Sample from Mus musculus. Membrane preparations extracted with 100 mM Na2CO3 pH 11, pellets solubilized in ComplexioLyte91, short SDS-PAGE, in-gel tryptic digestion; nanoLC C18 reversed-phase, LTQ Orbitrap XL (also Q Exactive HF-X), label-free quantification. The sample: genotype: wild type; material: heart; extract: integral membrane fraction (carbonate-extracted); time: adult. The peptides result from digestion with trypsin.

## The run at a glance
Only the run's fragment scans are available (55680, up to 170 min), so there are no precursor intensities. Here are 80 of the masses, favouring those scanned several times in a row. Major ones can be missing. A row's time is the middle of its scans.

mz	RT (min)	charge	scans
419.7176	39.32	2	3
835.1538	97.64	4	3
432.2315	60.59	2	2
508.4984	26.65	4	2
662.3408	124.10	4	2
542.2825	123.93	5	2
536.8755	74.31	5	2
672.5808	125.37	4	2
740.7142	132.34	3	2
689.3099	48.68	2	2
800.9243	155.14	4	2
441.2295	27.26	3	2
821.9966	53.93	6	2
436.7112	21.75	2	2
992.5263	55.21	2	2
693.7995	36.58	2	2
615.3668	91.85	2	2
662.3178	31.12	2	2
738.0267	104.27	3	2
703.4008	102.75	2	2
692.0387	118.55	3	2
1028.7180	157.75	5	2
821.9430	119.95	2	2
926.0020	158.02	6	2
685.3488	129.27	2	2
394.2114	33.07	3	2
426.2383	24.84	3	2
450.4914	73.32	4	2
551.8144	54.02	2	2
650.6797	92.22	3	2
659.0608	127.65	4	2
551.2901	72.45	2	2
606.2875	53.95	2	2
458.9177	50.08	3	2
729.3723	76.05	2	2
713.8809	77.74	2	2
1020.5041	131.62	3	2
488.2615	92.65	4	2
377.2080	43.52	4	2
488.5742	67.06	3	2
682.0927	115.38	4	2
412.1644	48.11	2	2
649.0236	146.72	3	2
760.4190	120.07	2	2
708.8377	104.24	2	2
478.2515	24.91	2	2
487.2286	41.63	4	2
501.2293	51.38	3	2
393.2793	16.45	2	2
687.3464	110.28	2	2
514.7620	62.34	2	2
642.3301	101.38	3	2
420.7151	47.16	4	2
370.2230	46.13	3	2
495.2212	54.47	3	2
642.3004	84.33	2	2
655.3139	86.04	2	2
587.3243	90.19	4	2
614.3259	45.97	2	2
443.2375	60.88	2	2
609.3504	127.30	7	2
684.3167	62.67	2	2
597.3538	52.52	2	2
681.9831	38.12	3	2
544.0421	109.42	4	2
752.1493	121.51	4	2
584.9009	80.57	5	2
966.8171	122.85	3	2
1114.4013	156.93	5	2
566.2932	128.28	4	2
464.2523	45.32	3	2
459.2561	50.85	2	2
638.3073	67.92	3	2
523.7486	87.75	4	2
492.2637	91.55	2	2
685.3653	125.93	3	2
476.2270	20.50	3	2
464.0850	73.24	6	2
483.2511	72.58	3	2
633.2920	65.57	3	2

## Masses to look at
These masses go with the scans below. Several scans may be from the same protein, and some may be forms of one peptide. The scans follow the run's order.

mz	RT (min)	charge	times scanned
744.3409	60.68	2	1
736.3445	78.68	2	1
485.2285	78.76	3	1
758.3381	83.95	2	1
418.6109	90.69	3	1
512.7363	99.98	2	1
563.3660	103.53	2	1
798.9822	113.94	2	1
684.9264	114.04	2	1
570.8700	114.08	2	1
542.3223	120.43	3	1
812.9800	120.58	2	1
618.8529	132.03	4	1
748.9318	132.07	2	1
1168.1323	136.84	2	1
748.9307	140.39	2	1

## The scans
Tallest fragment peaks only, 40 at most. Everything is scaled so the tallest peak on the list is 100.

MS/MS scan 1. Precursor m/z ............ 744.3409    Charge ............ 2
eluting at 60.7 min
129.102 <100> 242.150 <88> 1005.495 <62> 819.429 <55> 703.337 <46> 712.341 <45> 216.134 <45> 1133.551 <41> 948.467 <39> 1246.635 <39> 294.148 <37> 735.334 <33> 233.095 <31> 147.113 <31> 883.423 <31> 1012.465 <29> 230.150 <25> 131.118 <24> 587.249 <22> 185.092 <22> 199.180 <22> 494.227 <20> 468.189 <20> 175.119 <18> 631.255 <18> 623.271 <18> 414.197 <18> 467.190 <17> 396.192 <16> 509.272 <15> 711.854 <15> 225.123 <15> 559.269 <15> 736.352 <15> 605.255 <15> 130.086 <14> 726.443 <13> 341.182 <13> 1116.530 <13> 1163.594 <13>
Fragment matches:
* 147.113 = y1 +K
* 294.148 = y2 +M[+15.9949]
* 494.227 = y4 +AE
* 623.271 = y5 +E
* 736.352 = y6 +I
* 883.423 = y7 +F
* 1012.465 = y8 +E
* 605.255 = b5
* 129.102 = y1-H2O
* 130.086 = y1-NH3
* 230.150 = y2-CH4SO
* 559.269 = y5-CH4SO
* 819.429 = y7-CH4SO
* 948.467 = y8-CH4SO
* 1163.594 = y10-CH4SO
* 587.249 = b5-H2O
* 233.095 = a2
* 712.341 = prec-CH4SO^2+
* 735.334 = prec-H2O^2+
Proposed sequence: EMSKEFIEAEM[+15.9949]K
Confidence in the match: secure, 99%
Other candidates: -

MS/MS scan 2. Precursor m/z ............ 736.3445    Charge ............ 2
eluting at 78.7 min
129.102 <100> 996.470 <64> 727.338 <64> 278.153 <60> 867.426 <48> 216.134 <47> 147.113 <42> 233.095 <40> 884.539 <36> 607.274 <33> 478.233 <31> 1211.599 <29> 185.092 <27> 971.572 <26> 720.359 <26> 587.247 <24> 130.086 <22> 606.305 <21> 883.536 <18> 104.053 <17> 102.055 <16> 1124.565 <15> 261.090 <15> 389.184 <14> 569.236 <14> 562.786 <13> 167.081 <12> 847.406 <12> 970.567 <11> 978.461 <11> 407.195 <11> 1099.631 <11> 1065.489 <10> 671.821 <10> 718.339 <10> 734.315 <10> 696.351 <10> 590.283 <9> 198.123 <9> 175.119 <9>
Against scan 1, this peptide measures about 15.99 Da lighter. Shared peaks include that scan's y1. Shifted by that mass: that scan's y2 to 278.153, y4 to 478.233, y5 to 607.274, y6 to 720.359, y7 to 867.426.
Fragment matches:
* 147.113 = y1 +K
* 278.153 = y2 +M
* 407.195 = y3 +E
* 478.233 = y4 +A
* 607.274 = y5 +E
* 720.359 = y6 +I
* 867.426 = y7 +F
* 996.470 = y8 +E
* 1124.565 = y9 +K
* 562.786 = y9^2+
* 1211.599 = y10 +S
* 606.305 = y10^2+
* 671.821 = y11^2+ +M
* 261.090 = b2 +EM
* 1065.489 = b9
* 129.102 = y1-H2O
* 130.086 = y1-NH3
* 389.184 = y3-H2O
* 978.461 = y8-H2O
* 587.247 = b5-H2O
* 734.315 = b6-H2O
* 847.406 = b7-H2O
* 102.055 = a1
* 233.095 = a2
* 727.338 = prec-H2O^2+
* 198.123 = internal-SK-H2O
* 216.134 = internal-SK
* 104.053 = imm M
Proposed sequence: EMSKEFIEAEMK
Confidence in the match: secure, 99%
Other candidates: -

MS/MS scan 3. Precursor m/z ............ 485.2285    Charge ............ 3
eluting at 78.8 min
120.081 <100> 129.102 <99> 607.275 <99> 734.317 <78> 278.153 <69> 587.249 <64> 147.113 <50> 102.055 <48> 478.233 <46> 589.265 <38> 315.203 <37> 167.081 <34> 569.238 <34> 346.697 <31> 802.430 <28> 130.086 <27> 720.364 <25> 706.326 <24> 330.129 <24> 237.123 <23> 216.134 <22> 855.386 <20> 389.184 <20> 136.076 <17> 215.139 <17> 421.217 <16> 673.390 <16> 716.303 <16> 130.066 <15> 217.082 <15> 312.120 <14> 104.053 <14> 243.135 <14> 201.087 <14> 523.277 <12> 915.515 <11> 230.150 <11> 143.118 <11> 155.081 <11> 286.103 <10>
Fragment matches:
* 147.113 = y1 +K
* 278.153 = y2 +M
* 478.233 = y4 +AE
* 607.275 = y5 +E
* 720.364 = y6 +I
* 587.249 = b5
* 734.317 = b6 +F
* 129.102 = y1-H2O
* 130.086 = y1-NH3
* 389.184 = y3-H2O
* 589.265 = y5-H2O
* 569.238 = b5-H2O
* 716.303 = b6-H2O
* 102.055 = a1
* 706.326 = a6
* 201.087 = internal-EA
* 215.139 = internal-IE-CO
* 243.135 = internal-IE
* 312.120 = internal-EAE-H2O
* 330.129 = internal-EAE
* 104.053 = imm M
* 120.081 = imm F
Proposed sequence: EMS[-18.0106]KEFIEAEMK
Confidence in the match: uncertain, 40%
Other candidates: EMSKE[-18.0106]FIEAEMK [outside chance, 25%]; E[-18.0106]MSKEFIEAEMK [outside chance, 25%]
These differ only in where the modification sits.

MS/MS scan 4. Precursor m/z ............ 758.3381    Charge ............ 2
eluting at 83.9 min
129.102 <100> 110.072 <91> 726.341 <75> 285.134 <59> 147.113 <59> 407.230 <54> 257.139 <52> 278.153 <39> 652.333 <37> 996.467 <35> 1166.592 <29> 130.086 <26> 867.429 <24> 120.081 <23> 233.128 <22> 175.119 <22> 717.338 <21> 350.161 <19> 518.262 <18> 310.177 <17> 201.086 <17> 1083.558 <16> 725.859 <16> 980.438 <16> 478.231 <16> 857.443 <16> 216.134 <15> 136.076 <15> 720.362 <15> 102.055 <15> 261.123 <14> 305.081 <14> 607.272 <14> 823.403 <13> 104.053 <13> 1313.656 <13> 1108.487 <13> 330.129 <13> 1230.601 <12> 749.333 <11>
Compared with scan 2, the neutral mass is about 43.99 Da heavier. Shared peaks include scan 2's y1, y2, y4, y5, y6, y7 and y8. Moved by the same mass: scan 2's b2 to 305.081.
Fragment matches:
* 147.113 = y1 +K
* 278.153 = y2 +M
* 478.231 = y4 +AE
* 607.272 = y5 +E
* 720.362 = y6 +I
* 867.429 = y7 +F
* 996.467 = y8 +E
* 305.081 = b2 +[+27.9949]-EM[+15.9949]
* 129.102 = y1-H2O
* 130.086 = y1-NH3
* 261.123 = y2-NH3
* 726.341 = prec-CH4SO^2+
* 749.333 = prec-H2O^2+
* 330.129 = internal-EAE
* 102.055 = imm E
* 104.053 = imm M
* 120.081 = imm F
Proposed sequence: [+27.9949]-EM[+15.9949]SKEFIEAEMK
Confidence in the match: probable, 85%
Other candidates: anything else [outside chance, 15%]

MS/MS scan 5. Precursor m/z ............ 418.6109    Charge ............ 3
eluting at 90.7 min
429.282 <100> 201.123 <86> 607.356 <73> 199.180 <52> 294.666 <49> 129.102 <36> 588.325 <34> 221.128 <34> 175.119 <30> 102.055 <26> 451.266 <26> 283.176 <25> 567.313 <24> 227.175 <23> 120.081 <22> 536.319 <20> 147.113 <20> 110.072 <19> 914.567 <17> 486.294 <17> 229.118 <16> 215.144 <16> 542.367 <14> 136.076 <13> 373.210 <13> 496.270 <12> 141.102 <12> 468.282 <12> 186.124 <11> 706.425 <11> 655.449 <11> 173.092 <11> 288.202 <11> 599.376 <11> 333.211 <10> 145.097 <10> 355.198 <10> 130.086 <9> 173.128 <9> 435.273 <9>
Fragment matches:
* 147.113 = y1 +K
* 429.282 = y4 +PGK
* 215.144 = y4^2+
* 542.367 = y5 +I
* 655.449 = y6 +L
* 914.567 = y9 +STA
* 227.175 = b2 +IL
* 599.376 = b6
* 129.102 = y1-H2O
* 130.086 = y1-NH3
* 199.180 = a2
* 283.176 = internal-PGK
* 373.210 = internal-ISTA
Proposed sequence: ILISTALIPGKK
Confidence in the match: secure, 99%
Other candidates: -

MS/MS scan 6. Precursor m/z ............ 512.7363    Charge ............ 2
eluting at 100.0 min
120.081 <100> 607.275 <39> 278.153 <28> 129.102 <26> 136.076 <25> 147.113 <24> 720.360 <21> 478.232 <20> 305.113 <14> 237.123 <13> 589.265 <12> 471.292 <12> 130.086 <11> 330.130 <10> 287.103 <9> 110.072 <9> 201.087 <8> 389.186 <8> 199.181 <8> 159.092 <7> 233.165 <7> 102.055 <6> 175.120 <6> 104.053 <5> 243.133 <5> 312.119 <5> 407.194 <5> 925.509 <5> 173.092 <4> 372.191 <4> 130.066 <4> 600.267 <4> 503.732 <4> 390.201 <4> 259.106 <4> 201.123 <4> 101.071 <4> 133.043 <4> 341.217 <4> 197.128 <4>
Compared with scan 2, the neutral mass is about 447.22 Da lighter. Shared peaks include scan 2's y1, y2, y3, y4, y5 and y6.
Fragment matches:
* 147.113 = y1 +K
* 278.153 = y2 +M
* 407.194 = y3 +E
* 478.232 = y4 +A
* 607.275 = y5 +E
* 720.360 = y6 +I
* 305.113 = b2 +[+27.9949]-EF
* 129.102 = y1-H2O
* 130.086 = y1-NH3
* 389.186 = y3-H2O
* 589.265 = y5-H2O
* 287.103 = b2-H2O
* 600.267 = b5-H2O
* 390.201 = a3
* 503.732 = prec-H2O^2+
* 173.092 = internal-EA-CO
* 201.087 = internal-EA
* 243.133 = internal-IE
* 312.119 = internal-EAE-H2O
* 330.130 = internal-EAE
* 102.055 = imm E
* 104.053 = imm M
* 120.081 = imm F
Proposed sequence: [+27.9949]-EFIEAEMK
Confidence in the match: probable, 85%
Other candidates: anything else [outside chance, 15%]

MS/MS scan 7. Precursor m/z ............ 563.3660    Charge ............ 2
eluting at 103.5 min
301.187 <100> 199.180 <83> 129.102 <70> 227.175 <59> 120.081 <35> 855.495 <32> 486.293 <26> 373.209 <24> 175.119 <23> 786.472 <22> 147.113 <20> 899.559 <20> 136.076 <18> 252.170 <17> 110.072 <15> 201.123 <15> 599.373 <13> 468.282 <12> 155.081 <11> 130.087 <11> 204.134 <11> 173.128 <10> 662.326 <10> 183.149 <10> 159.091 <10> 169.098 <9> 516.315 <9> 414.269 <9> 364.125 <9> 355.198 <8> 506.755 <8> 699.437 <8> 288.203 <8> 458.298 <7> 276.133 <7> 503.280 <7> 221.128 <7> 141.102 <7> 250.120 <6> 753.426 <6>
Relative to scan 5, the neutral mass is about 128.09 Da lighter. Recurring here: that scan's b2, b6 and y1. Moved by the same mass: that scan's y4 to 301.187 (y3 here), y5 to 414.269 (y4 here), y9 to 786.472 (y8 here).
Fragment matches:
* 147.113 = y1 +K
* 204.134 = y2 +G
* 301.187 = y3 +P
* 414.269 = y4 +I
* 699.437 = y7 +TAL
* 786.472 = y8 +S
* 899.559 = y9 +I
* 227.175 = b2 +IL
* 599.373 = b6
* 129.102 = y1-H2O
* 130.087 = y1-NH3
* 199.180 = a2
* 155.081 = internal-PG
* 173.128 = internal-IS-CO
* 201.123 = internal-IS
* 373.209 = internal-ISTA
Proposed sequence: ILISTALIPGK
Confidence in the match: secure, 99%
Other candidates: -

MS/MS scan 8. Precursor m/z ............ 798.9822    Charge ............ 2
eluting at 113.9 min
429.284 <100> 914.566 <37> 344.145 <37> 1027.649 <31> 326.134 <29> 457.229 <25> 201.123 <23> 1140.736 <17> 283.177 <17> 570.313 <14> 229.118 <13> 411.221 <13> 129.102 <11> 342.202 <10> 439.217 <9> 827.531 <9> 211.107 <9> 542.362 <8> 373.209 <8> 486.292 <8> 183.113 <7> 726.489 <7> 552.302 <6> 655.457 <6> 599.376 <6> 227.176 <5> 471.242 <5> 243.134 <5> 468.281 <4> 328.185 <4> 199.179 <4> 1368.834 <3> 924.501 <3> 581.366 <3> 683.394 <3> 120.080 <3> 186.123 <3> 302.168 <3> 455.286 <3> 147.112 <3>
Compared with scan 5, this peptide measures about 343.14 Da heavier. The peaks in common include that scan's y1, y4, y5, y6 and y9. Moved by the same mass: scan 5's b2 to 570.313 (b5 here).
Fragment matches:
* 147.112 = y1 +K
* 429.284 = y4 +PGK
* 542.362 = y5 +I
* 655.457 = y6 +L
* 726.489 = y7 +A
* 827.531 = y8 +T
* 914.566 = y9 +S
* 1027.649 = y10 +I
* 1140.736 = y11 +L
* 1368.834 = y13 +DI
* 229.118 = b2 +EV
* 344.145 = b3 +D
* 457.229 = b4 +I
* 570.313 = b5 +L
* 683.394 = b6 +I
* 129.102 = y1-H2O
* 211.107 = b2-H2O
* 326.134 = b3-H2O
* 439.217 = b4-H2O
* 552.302 = b5-H2O
* 924.501 = b9-H2O
* 201.123 = a2
* 186.123 = internal-GK
* 199.179 = internal-IL-CO
* 227.176 = internal-IL
* 283.177 = internal-PGK
* 328.185 = internal-VDI
* 342.202 = internal-DIL
* 373.209 = internal-ISTA
* 455.286 = internal-DILI
Proposed sequence: EVDILISTALIPGKK
Confidence in the match: secure, 99%
Other candidates: -

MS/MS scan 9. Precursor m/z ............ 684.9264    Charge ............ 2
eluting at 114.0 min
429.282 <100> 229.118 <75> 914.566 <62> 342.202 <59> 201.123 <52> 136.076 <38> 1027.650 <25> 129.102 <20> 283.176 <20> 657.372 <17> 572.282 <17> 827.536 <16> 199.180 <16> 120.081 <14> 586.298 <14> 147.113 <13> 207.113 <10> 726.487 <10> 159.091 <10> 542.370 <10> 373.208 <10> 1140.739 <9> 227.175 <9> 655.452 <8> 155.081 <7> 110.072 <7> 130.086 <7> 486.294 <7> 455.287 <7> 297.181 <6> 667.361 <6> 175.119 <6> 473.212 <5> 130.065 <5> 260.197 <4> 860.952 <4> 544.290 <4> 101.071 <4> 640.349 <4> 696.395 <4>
Compared with scan 5, this peptide measures about 115.03 Da heavier. The peaks in common include scan 5's y1, y4, y5, y6 and y9. Moved by the same mass: that scan's b2 to 342.202 (b3 here).
Fragment matches:
* 147.113 = y1 +K
* 429.282 = y4 +PGK
* 542.370 = y5 +I
* 655.452 = y6 +L
* 726.487 = y7 +A
* 827.536 = y8 +T
* 914.566 = y9 +S
* 1027.650 = y10 +I
* 1140.739 = y11 +L
* 229.118 = b2 +DI
* 342.202 = b3 +L
* 455.287 = b4 +I
* 129.102 = y1-H2O
* 130.086 = y1-NH3
* 696.395 = b7-H2O
* 201.123 = a2
* 155.081 = internal-PG
* 199.180 = internal-IL-CO
* 227.175 = internal-IL
* 283.176 = internal-PGK
* 373.208 = internal-ISTA
Proposed sequence: DILISTALIPGKK
Confidence in the match: secure, 99%
Other candidates: -

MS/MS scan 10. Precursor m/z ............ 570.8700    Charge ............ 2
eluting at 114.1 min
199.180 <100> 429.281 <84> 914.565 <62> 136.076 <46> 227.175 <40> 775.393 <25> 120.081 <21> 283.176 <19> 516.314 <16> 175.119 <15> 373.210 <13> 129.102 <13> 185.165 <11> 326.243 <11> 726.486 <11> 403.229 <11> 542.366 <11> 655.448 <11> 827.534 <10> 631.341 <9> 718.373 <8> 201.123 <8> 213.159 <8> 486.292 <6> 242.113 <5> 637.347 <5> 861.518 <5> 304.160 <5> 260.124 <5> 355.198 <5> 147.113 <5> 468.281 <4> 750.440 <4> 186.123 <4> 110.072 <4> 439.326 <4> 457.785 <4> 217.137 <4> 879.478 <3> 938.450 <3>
Against scan 5, this peptide measures about 113.09 Da lighter. Recurring here: scan 5's b2, y1, y4, y5, y6 and y9. Shifted by that mass: scan 5's b6 to 486.292 (b5 here).
Fragment matches:
* 147.113 = y1 +K
* 429.281 = y4 +PGK
* 542.366 = y5 +I
* 655.448 = y6 +L
* 726.486 = y7 +A
* 827.534 = y8 +T
* 914.565 = y9 +S
* 457.785 = y9^2+
* 227.175 = b2 +LI
* 486.292 = b5 +STA
* 129.102 = y1-H2O
* 468.281 = b5-H2O
* 199.180 = a2
* 186.123 = internal-GK
* 201.123 = internal-IS
* 242.113 = internal-STA-H2O
* 260.124 = internal-STA
* 283.176 = internal-PGK
* 373.210 = internal-ISTA
Proposed sequence: LISTALIPGKK
Confidence in the match: secure, 99%
Other candidates: -

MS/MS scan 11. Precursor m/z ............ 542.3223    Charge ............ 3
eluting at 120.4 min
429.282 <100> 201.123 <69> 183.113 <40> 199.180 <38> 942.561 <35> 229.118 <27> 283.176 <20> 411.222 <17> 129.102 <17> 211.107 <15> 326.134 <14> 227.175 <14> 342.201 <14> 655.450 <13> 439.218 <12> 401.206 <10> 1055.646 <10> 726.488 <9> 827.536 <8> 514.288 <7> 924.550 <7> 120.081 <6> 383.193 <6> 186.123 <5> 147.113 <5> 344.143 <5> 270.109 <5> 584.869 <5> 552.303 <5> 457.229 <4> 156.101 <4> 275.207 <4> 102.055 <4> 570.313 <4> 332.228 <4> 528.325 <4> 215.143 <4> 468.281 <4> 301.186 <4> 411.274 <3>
Relative to scan 8, this peptide measures about 28.00 Da heavier. The peaks in common include that scan's b3, b4, b5, y1, y4, y6, y7 and y8. Shifted by that mass: scan 8's y9 to 942.561, y10 to 1055.646.
Fragment matches:
* 147.113 = y1 +K
* 275.207 = y2 +K
* 332.228 = y3 +G
* 429.282 = y4 +P
* 215.143 = y4^2+
* 655.450 = y6 +LI
* 726.488 = y7 +A
* 827.536 = y8 +T
* 942.561 = y9 +S[+27.9949]
* 1055.646 = y10 +I
* 528.325 = y10^2+
* 584.869 = y11^2+ +L
* 229.118 = b2 +EV
* 344.143 = b3 +D
* 457.229 = b4 +I
* 570.313 = b5 +L
* 129.102 = y1-H2O
* 411.274 = y4-H2O
* 924.550 = y9-H2O
* 211.107 = b2-H2O
* 326.134 = b3-H2O
* 439.218 = b4-H2O
* 552.303 = b5-H2O
* 102.055 = a1
* 201.123 = a2
* 186.123 = internal-GK
* 199.180 = internal-IL-CO
* 227.175 = internal-IL
* 283.176 = internal-PGK
* 342.201 = internal-DIL
* 401.206 = internal-IS[+27.9949]TA
Proposed sequence: EVDILIS[+27.9949]TALIPGKK
Confidence in the match: probable, 90%
Other candidates: -

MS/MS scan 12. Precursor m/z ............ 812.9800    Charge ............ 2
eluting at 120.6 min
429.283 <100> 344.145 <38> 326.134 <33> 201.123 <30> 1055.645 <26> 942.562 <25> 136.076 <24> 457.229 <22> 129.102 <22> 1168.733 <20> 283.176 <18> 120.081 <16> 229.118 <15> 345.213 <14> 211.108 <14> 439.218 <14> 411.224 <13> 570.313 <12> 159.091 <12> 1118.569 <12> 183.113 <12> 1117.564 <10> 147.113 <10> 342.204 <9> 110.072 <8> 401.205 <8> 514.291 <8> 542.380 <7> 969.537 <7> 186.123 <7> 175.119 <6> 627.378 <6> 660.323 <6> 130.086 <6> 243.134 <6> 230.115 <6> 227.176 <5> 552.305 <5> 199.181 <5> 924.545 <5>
Same neutral mass as scan 11, in a different charge state and at about the same time. Recurring here: scan 11's b2, b3, b4, b5, y1, y4, y9 and y10.
Fragment matches:
* 147.113 = y1 +K
* 429.283 = y4 +PGK
* 942.562 = y9
* 1055.645 = y10 +I
* 1168.733 = y11 +L
* 229.118 = b2 +EV
* 344.145 = b3 +D
* 457.229 = b4 +I
* 570.313 = b5 +L
* 129.102 = y1-H2O
* 130.086 = y1-NH3
* 924.545 = y9-H2O
* 211.108 = b2-H2O
* 326.134 = b3-H2O
* 439.218 = b4-H2O
* 552.305 = b5-H2O
* 201.123 = a2
* 186.123 = internal-GK
* 199.181 = internal-IL-CO
* 227.176 = internal-IL
* 283.176 = internal-PGK
* 342.204 = internal-DIL
* 401.205 = internal-IS[+27.9949]TA
Proposed sequence: EVDILIS[+27.9949]TALIPGKK
Confidence in the match: uncertain, 55%
Other candidates: EVDILIST[+27.9949]ALIPGKK [outside chance, 30%]; anything else [outside chance, 15%]
These differ only in where the modification sits.

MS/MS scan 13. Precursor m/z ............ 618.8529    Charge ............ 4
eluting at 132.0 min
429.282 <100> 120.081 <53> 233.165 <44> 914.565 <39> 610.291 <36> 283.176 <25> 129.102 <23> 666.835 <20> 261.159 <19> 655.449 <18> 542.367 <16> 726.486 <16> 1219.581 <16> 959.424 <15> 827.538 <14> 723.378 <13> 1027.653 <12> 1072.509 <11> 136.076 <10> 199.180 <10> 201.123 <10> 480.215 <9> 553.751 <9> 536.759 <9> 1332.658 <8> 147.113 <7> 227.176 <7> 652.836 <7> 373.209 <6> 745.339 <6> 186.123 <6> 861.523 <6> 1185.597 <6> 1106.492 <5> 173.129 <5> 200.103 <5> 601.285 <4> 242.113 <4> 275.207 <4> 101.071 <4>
Against scan 8, this peptide measures about 875.43 Da heavier. Shared peaks include that scan's y1, y4, y5, y6, y7, y8, y9 and y10. Shifted by that mass: scan 8's b3 to 1219.581 (b10 here), b4 to 1332.658 (b11 here).
Fragment matches:
* 147.113 = y1 +K
* 275.207 = y2 +K
* 429.282 = y4 +PG
* 542.367 = y5 +I
* 655.449 = y6 +L
* 726.486 = y7 +A
* 827.538 = y8 +T
* 914.565 = y9 +S
* 1027.653 = y10 +I
* 261.159 = b2 +LF
* 1219.581 = b10
* 610.291 = b10^2+
* 1332.658 = b11 +I
* 666.835 = b11^2+
* 723.378 = b12^2+ +L
* 129.102 = y1-H2O
* 601.285 = b10-H2O^2+
* 233.165 = a2
* 173.129 = internal-IS-CO
* 186.123 = internal-GK
* 199.180 = internal-IL-CO
* 200.103 = internal-AQ
* 201.123 = internal-IS
* 227.176 = internal-IL
* 283.176 = internal-PGK
* 373.209 = internal-ISTA
* 101.071 = imm Q
* 120.081 = imm F
Proposed sequence: LFAQQC[+57.0215]KEVDILISTALIPGKK
Confidence in the match: secure, 99%
Other candidates: -

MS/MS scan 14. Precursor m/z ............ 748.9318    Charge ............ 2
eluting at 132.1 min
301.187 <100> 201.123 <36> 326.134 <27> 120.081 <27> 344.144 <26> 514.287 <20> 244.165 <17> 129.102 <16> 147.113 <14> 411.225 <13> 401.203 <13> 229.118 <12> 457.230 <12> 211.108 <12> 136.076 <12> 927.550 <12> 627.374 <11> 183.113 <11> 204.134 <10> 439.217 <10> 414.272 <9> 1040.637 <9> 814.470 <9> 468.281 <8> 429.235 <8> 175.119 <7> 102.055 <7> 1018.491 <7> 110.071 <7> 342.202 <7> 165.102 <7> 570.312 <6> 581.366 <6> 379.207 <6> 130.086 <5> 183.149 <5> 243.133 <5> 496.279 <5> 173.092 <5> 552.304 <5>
Against scan 11, this peptide measures about 128.10 Da lighter. The peaks in common include that scan's b2, b3, b4, b5 and y1. Shifted by that mass: scan 11's y3 to 204.134 (y2 here), y4 to 301.187 (y3 here), y9 to 814.470 (y8 here), y10 to 927.550 (y9 here).
Fragment matches:
* 147.113 = y1 +K
* 204.134 = y2 +G
* 301.187 = y3 +P
* 414.272 = y4 +I
* 814.470 = y8
* 927.550 = y9 +I
* 1040.637 = y10 +L
* 229.118 = b2 +EV
* 344.144 = b3 +D
* 457.230 = b4 +I
* 570.312 = b5 +L
* 129.102 = y1-H2O
* 130.086 = y1-NH3
* 581.366 = y6-NH3
* 211.108 = b2-H2O
* 326.134 = b3-H2O
* 439.217 = b4-H2O
* 552.304 = b5-H2O
* 102.055 = a1
* 201.123 = a2
* 429.235 = a4
* 173.092 = internal-TA
* 342.202 = internal-DIL
* 401.203 = internal-IS[+27.9949]TA
Proposed sequence: EVDILIS[+27.9949]TALIPGK
Confidence in the match: uncertain, 55%
Other candidates: EVDILIST[+27.9949]ALIPGK [outside chance, 30%]
These differ only in where the modification sits.

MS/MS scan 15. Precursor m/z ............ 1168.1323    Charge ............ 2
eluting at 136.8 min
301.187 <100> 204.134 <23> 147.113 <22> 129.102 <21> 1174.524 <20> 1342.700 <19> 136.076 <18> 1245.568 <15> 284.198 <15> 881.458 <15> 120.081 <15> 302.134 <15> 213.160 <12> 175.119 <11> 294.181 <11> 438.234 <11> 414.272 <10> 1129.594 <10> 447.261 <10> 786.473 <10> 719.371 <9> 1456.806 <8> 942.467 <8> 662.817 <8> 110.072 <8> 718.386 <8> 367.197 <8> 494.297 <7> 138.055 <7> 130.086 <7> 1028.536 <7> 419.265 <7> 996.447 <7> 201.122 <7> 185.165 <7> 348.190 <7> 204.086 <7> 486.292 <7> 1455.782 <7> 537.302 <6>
Fragment matches:
* 147.113 = y1 +K
* 204.134 = y2 +G
* 301.187 = y3 +P
* 414.272 = y4 +I
* 786.473 = y8
* 996.447 = b8
* 129.102 = y1-H2O
* 130.086 = y1-NH3
* 120.081 = imm F
Proposed sequence: LFAQQC[+47.9847]KEVDILISTALIPGK
Confidence in the match: outside chance, 35%
Other candidates: anything else [favoured, 65%]

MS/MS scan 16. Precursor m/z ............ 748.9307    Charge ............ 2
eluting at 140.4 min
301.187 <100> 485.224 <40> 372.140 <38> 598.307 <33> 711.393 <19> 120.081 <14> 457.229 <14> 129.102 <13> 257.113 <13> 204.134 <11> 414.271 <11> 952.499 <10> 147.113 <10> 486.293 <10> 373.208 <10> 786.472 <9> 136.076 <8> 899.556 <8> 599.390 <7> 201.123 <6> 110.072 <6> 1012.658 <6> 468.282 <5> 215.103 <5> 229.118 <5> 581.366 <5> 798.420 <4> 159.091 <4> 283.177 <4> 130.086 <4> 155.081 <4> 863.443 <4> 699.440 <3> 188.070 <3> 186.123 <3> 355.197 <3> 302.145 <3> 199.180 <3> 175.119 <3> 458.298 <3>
Relative to scan 11, the neutral mass is about 128.10 Da lighter. Shared peaks include that scan's y1. Moved by the same mass: scan 11's y3 to 204.134 (y2 here), y4 to 301.187 (y3 here), y8 to 699.440 (y7 here).
Fragment matches:
* 147.113 = y1 +K
* 204.134 = y2 +G
* 301.187 = y3 +P
* 414.271 = y4 +I
* 699.440 = y7 +TAL
* 786.472 = y8 +S
* 899.556 = y9 +I
* 257.113 = b2 +[+27.9949]-EV
* 372.140 = b3 +D
* 485.224 = b4 +I
* 598.307 = b5 +L
* 711.393 = b6 +I
* 798.420 = b7 +S
* 129.102 = y1-H2O
* 130.086 = y1-NH3
* 186.123 = y2-H2O
* 283.177 = y3-H2O
* 581.366 = y6-NH3
* 952.499 = b9-H2O
* 229.118 = a2
* 457.229 = a4
* 155.081 = internal-PG
* 201.123 = internal-IS
* 215.103 = internal-VD
* 373.208 = internal-ISTA
Proposed sequence: [+27.9949]-EVDILISTALIPGK
Confidence in the match: probable, 90%
Other candidates: -

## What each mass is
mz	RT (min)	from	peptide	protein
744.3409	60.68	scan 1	EMSKEFIEAEM[+15.9949]K	Nnt
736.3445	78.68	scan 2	EMSKEFIEAEMK	Nnt
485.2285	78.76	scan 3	EMS[-18.0106]KEFIEAEMK (site uncertain)	Nnt
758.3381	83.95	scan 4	[+27.9949]-EM[+15.9949]SKEFIEAEMK	Nnt
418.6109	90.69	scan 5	ILISTALIPGKK	Nnt
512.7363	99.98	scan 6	[+27.9949]-EFIEAEMK	Nnt
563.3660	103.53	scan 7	ILISTALIPGK	Nnt
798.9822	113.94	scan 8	EVDILISTALIPGKK	Nnt
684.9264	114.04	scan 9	DILISTALIPGKK	Nnt
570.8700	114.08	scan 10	LISTALIPGKK	Nnt
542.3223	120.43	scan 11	EVDILIS[+27.9949]TALIPGKK	Nnt
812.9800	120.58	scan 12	EVDILIS[+27.9949]TALIPGKK (site uncertain)	Nnt
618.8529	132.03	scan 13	LFAQQC[+57.0215]KEVDILISTALIPGKK	Nnt
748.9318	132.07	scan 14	EVDILIS[+27.9949]TALIPGK (site uncertain)	Nnt
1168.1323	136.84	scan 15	LFAQQC[+47.9847]KEVDILISTALIPGK (only a guess)	Nnt, if the peptide is right
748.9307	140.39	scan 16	[+27.9949]-EVDILISTALIPGK	Nnt

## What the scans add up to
- Scans 1, 2, 3, 4, 5, 6, 7, 8, 9, 10, 11, 12, 13, 14 and 16: 9 peptides of NAD(P) transhydrogenase, mitochondrial (Nnt, Q61941). These scans cover residues 291-324 of its 1086 residues. Scan 15 may belong here too.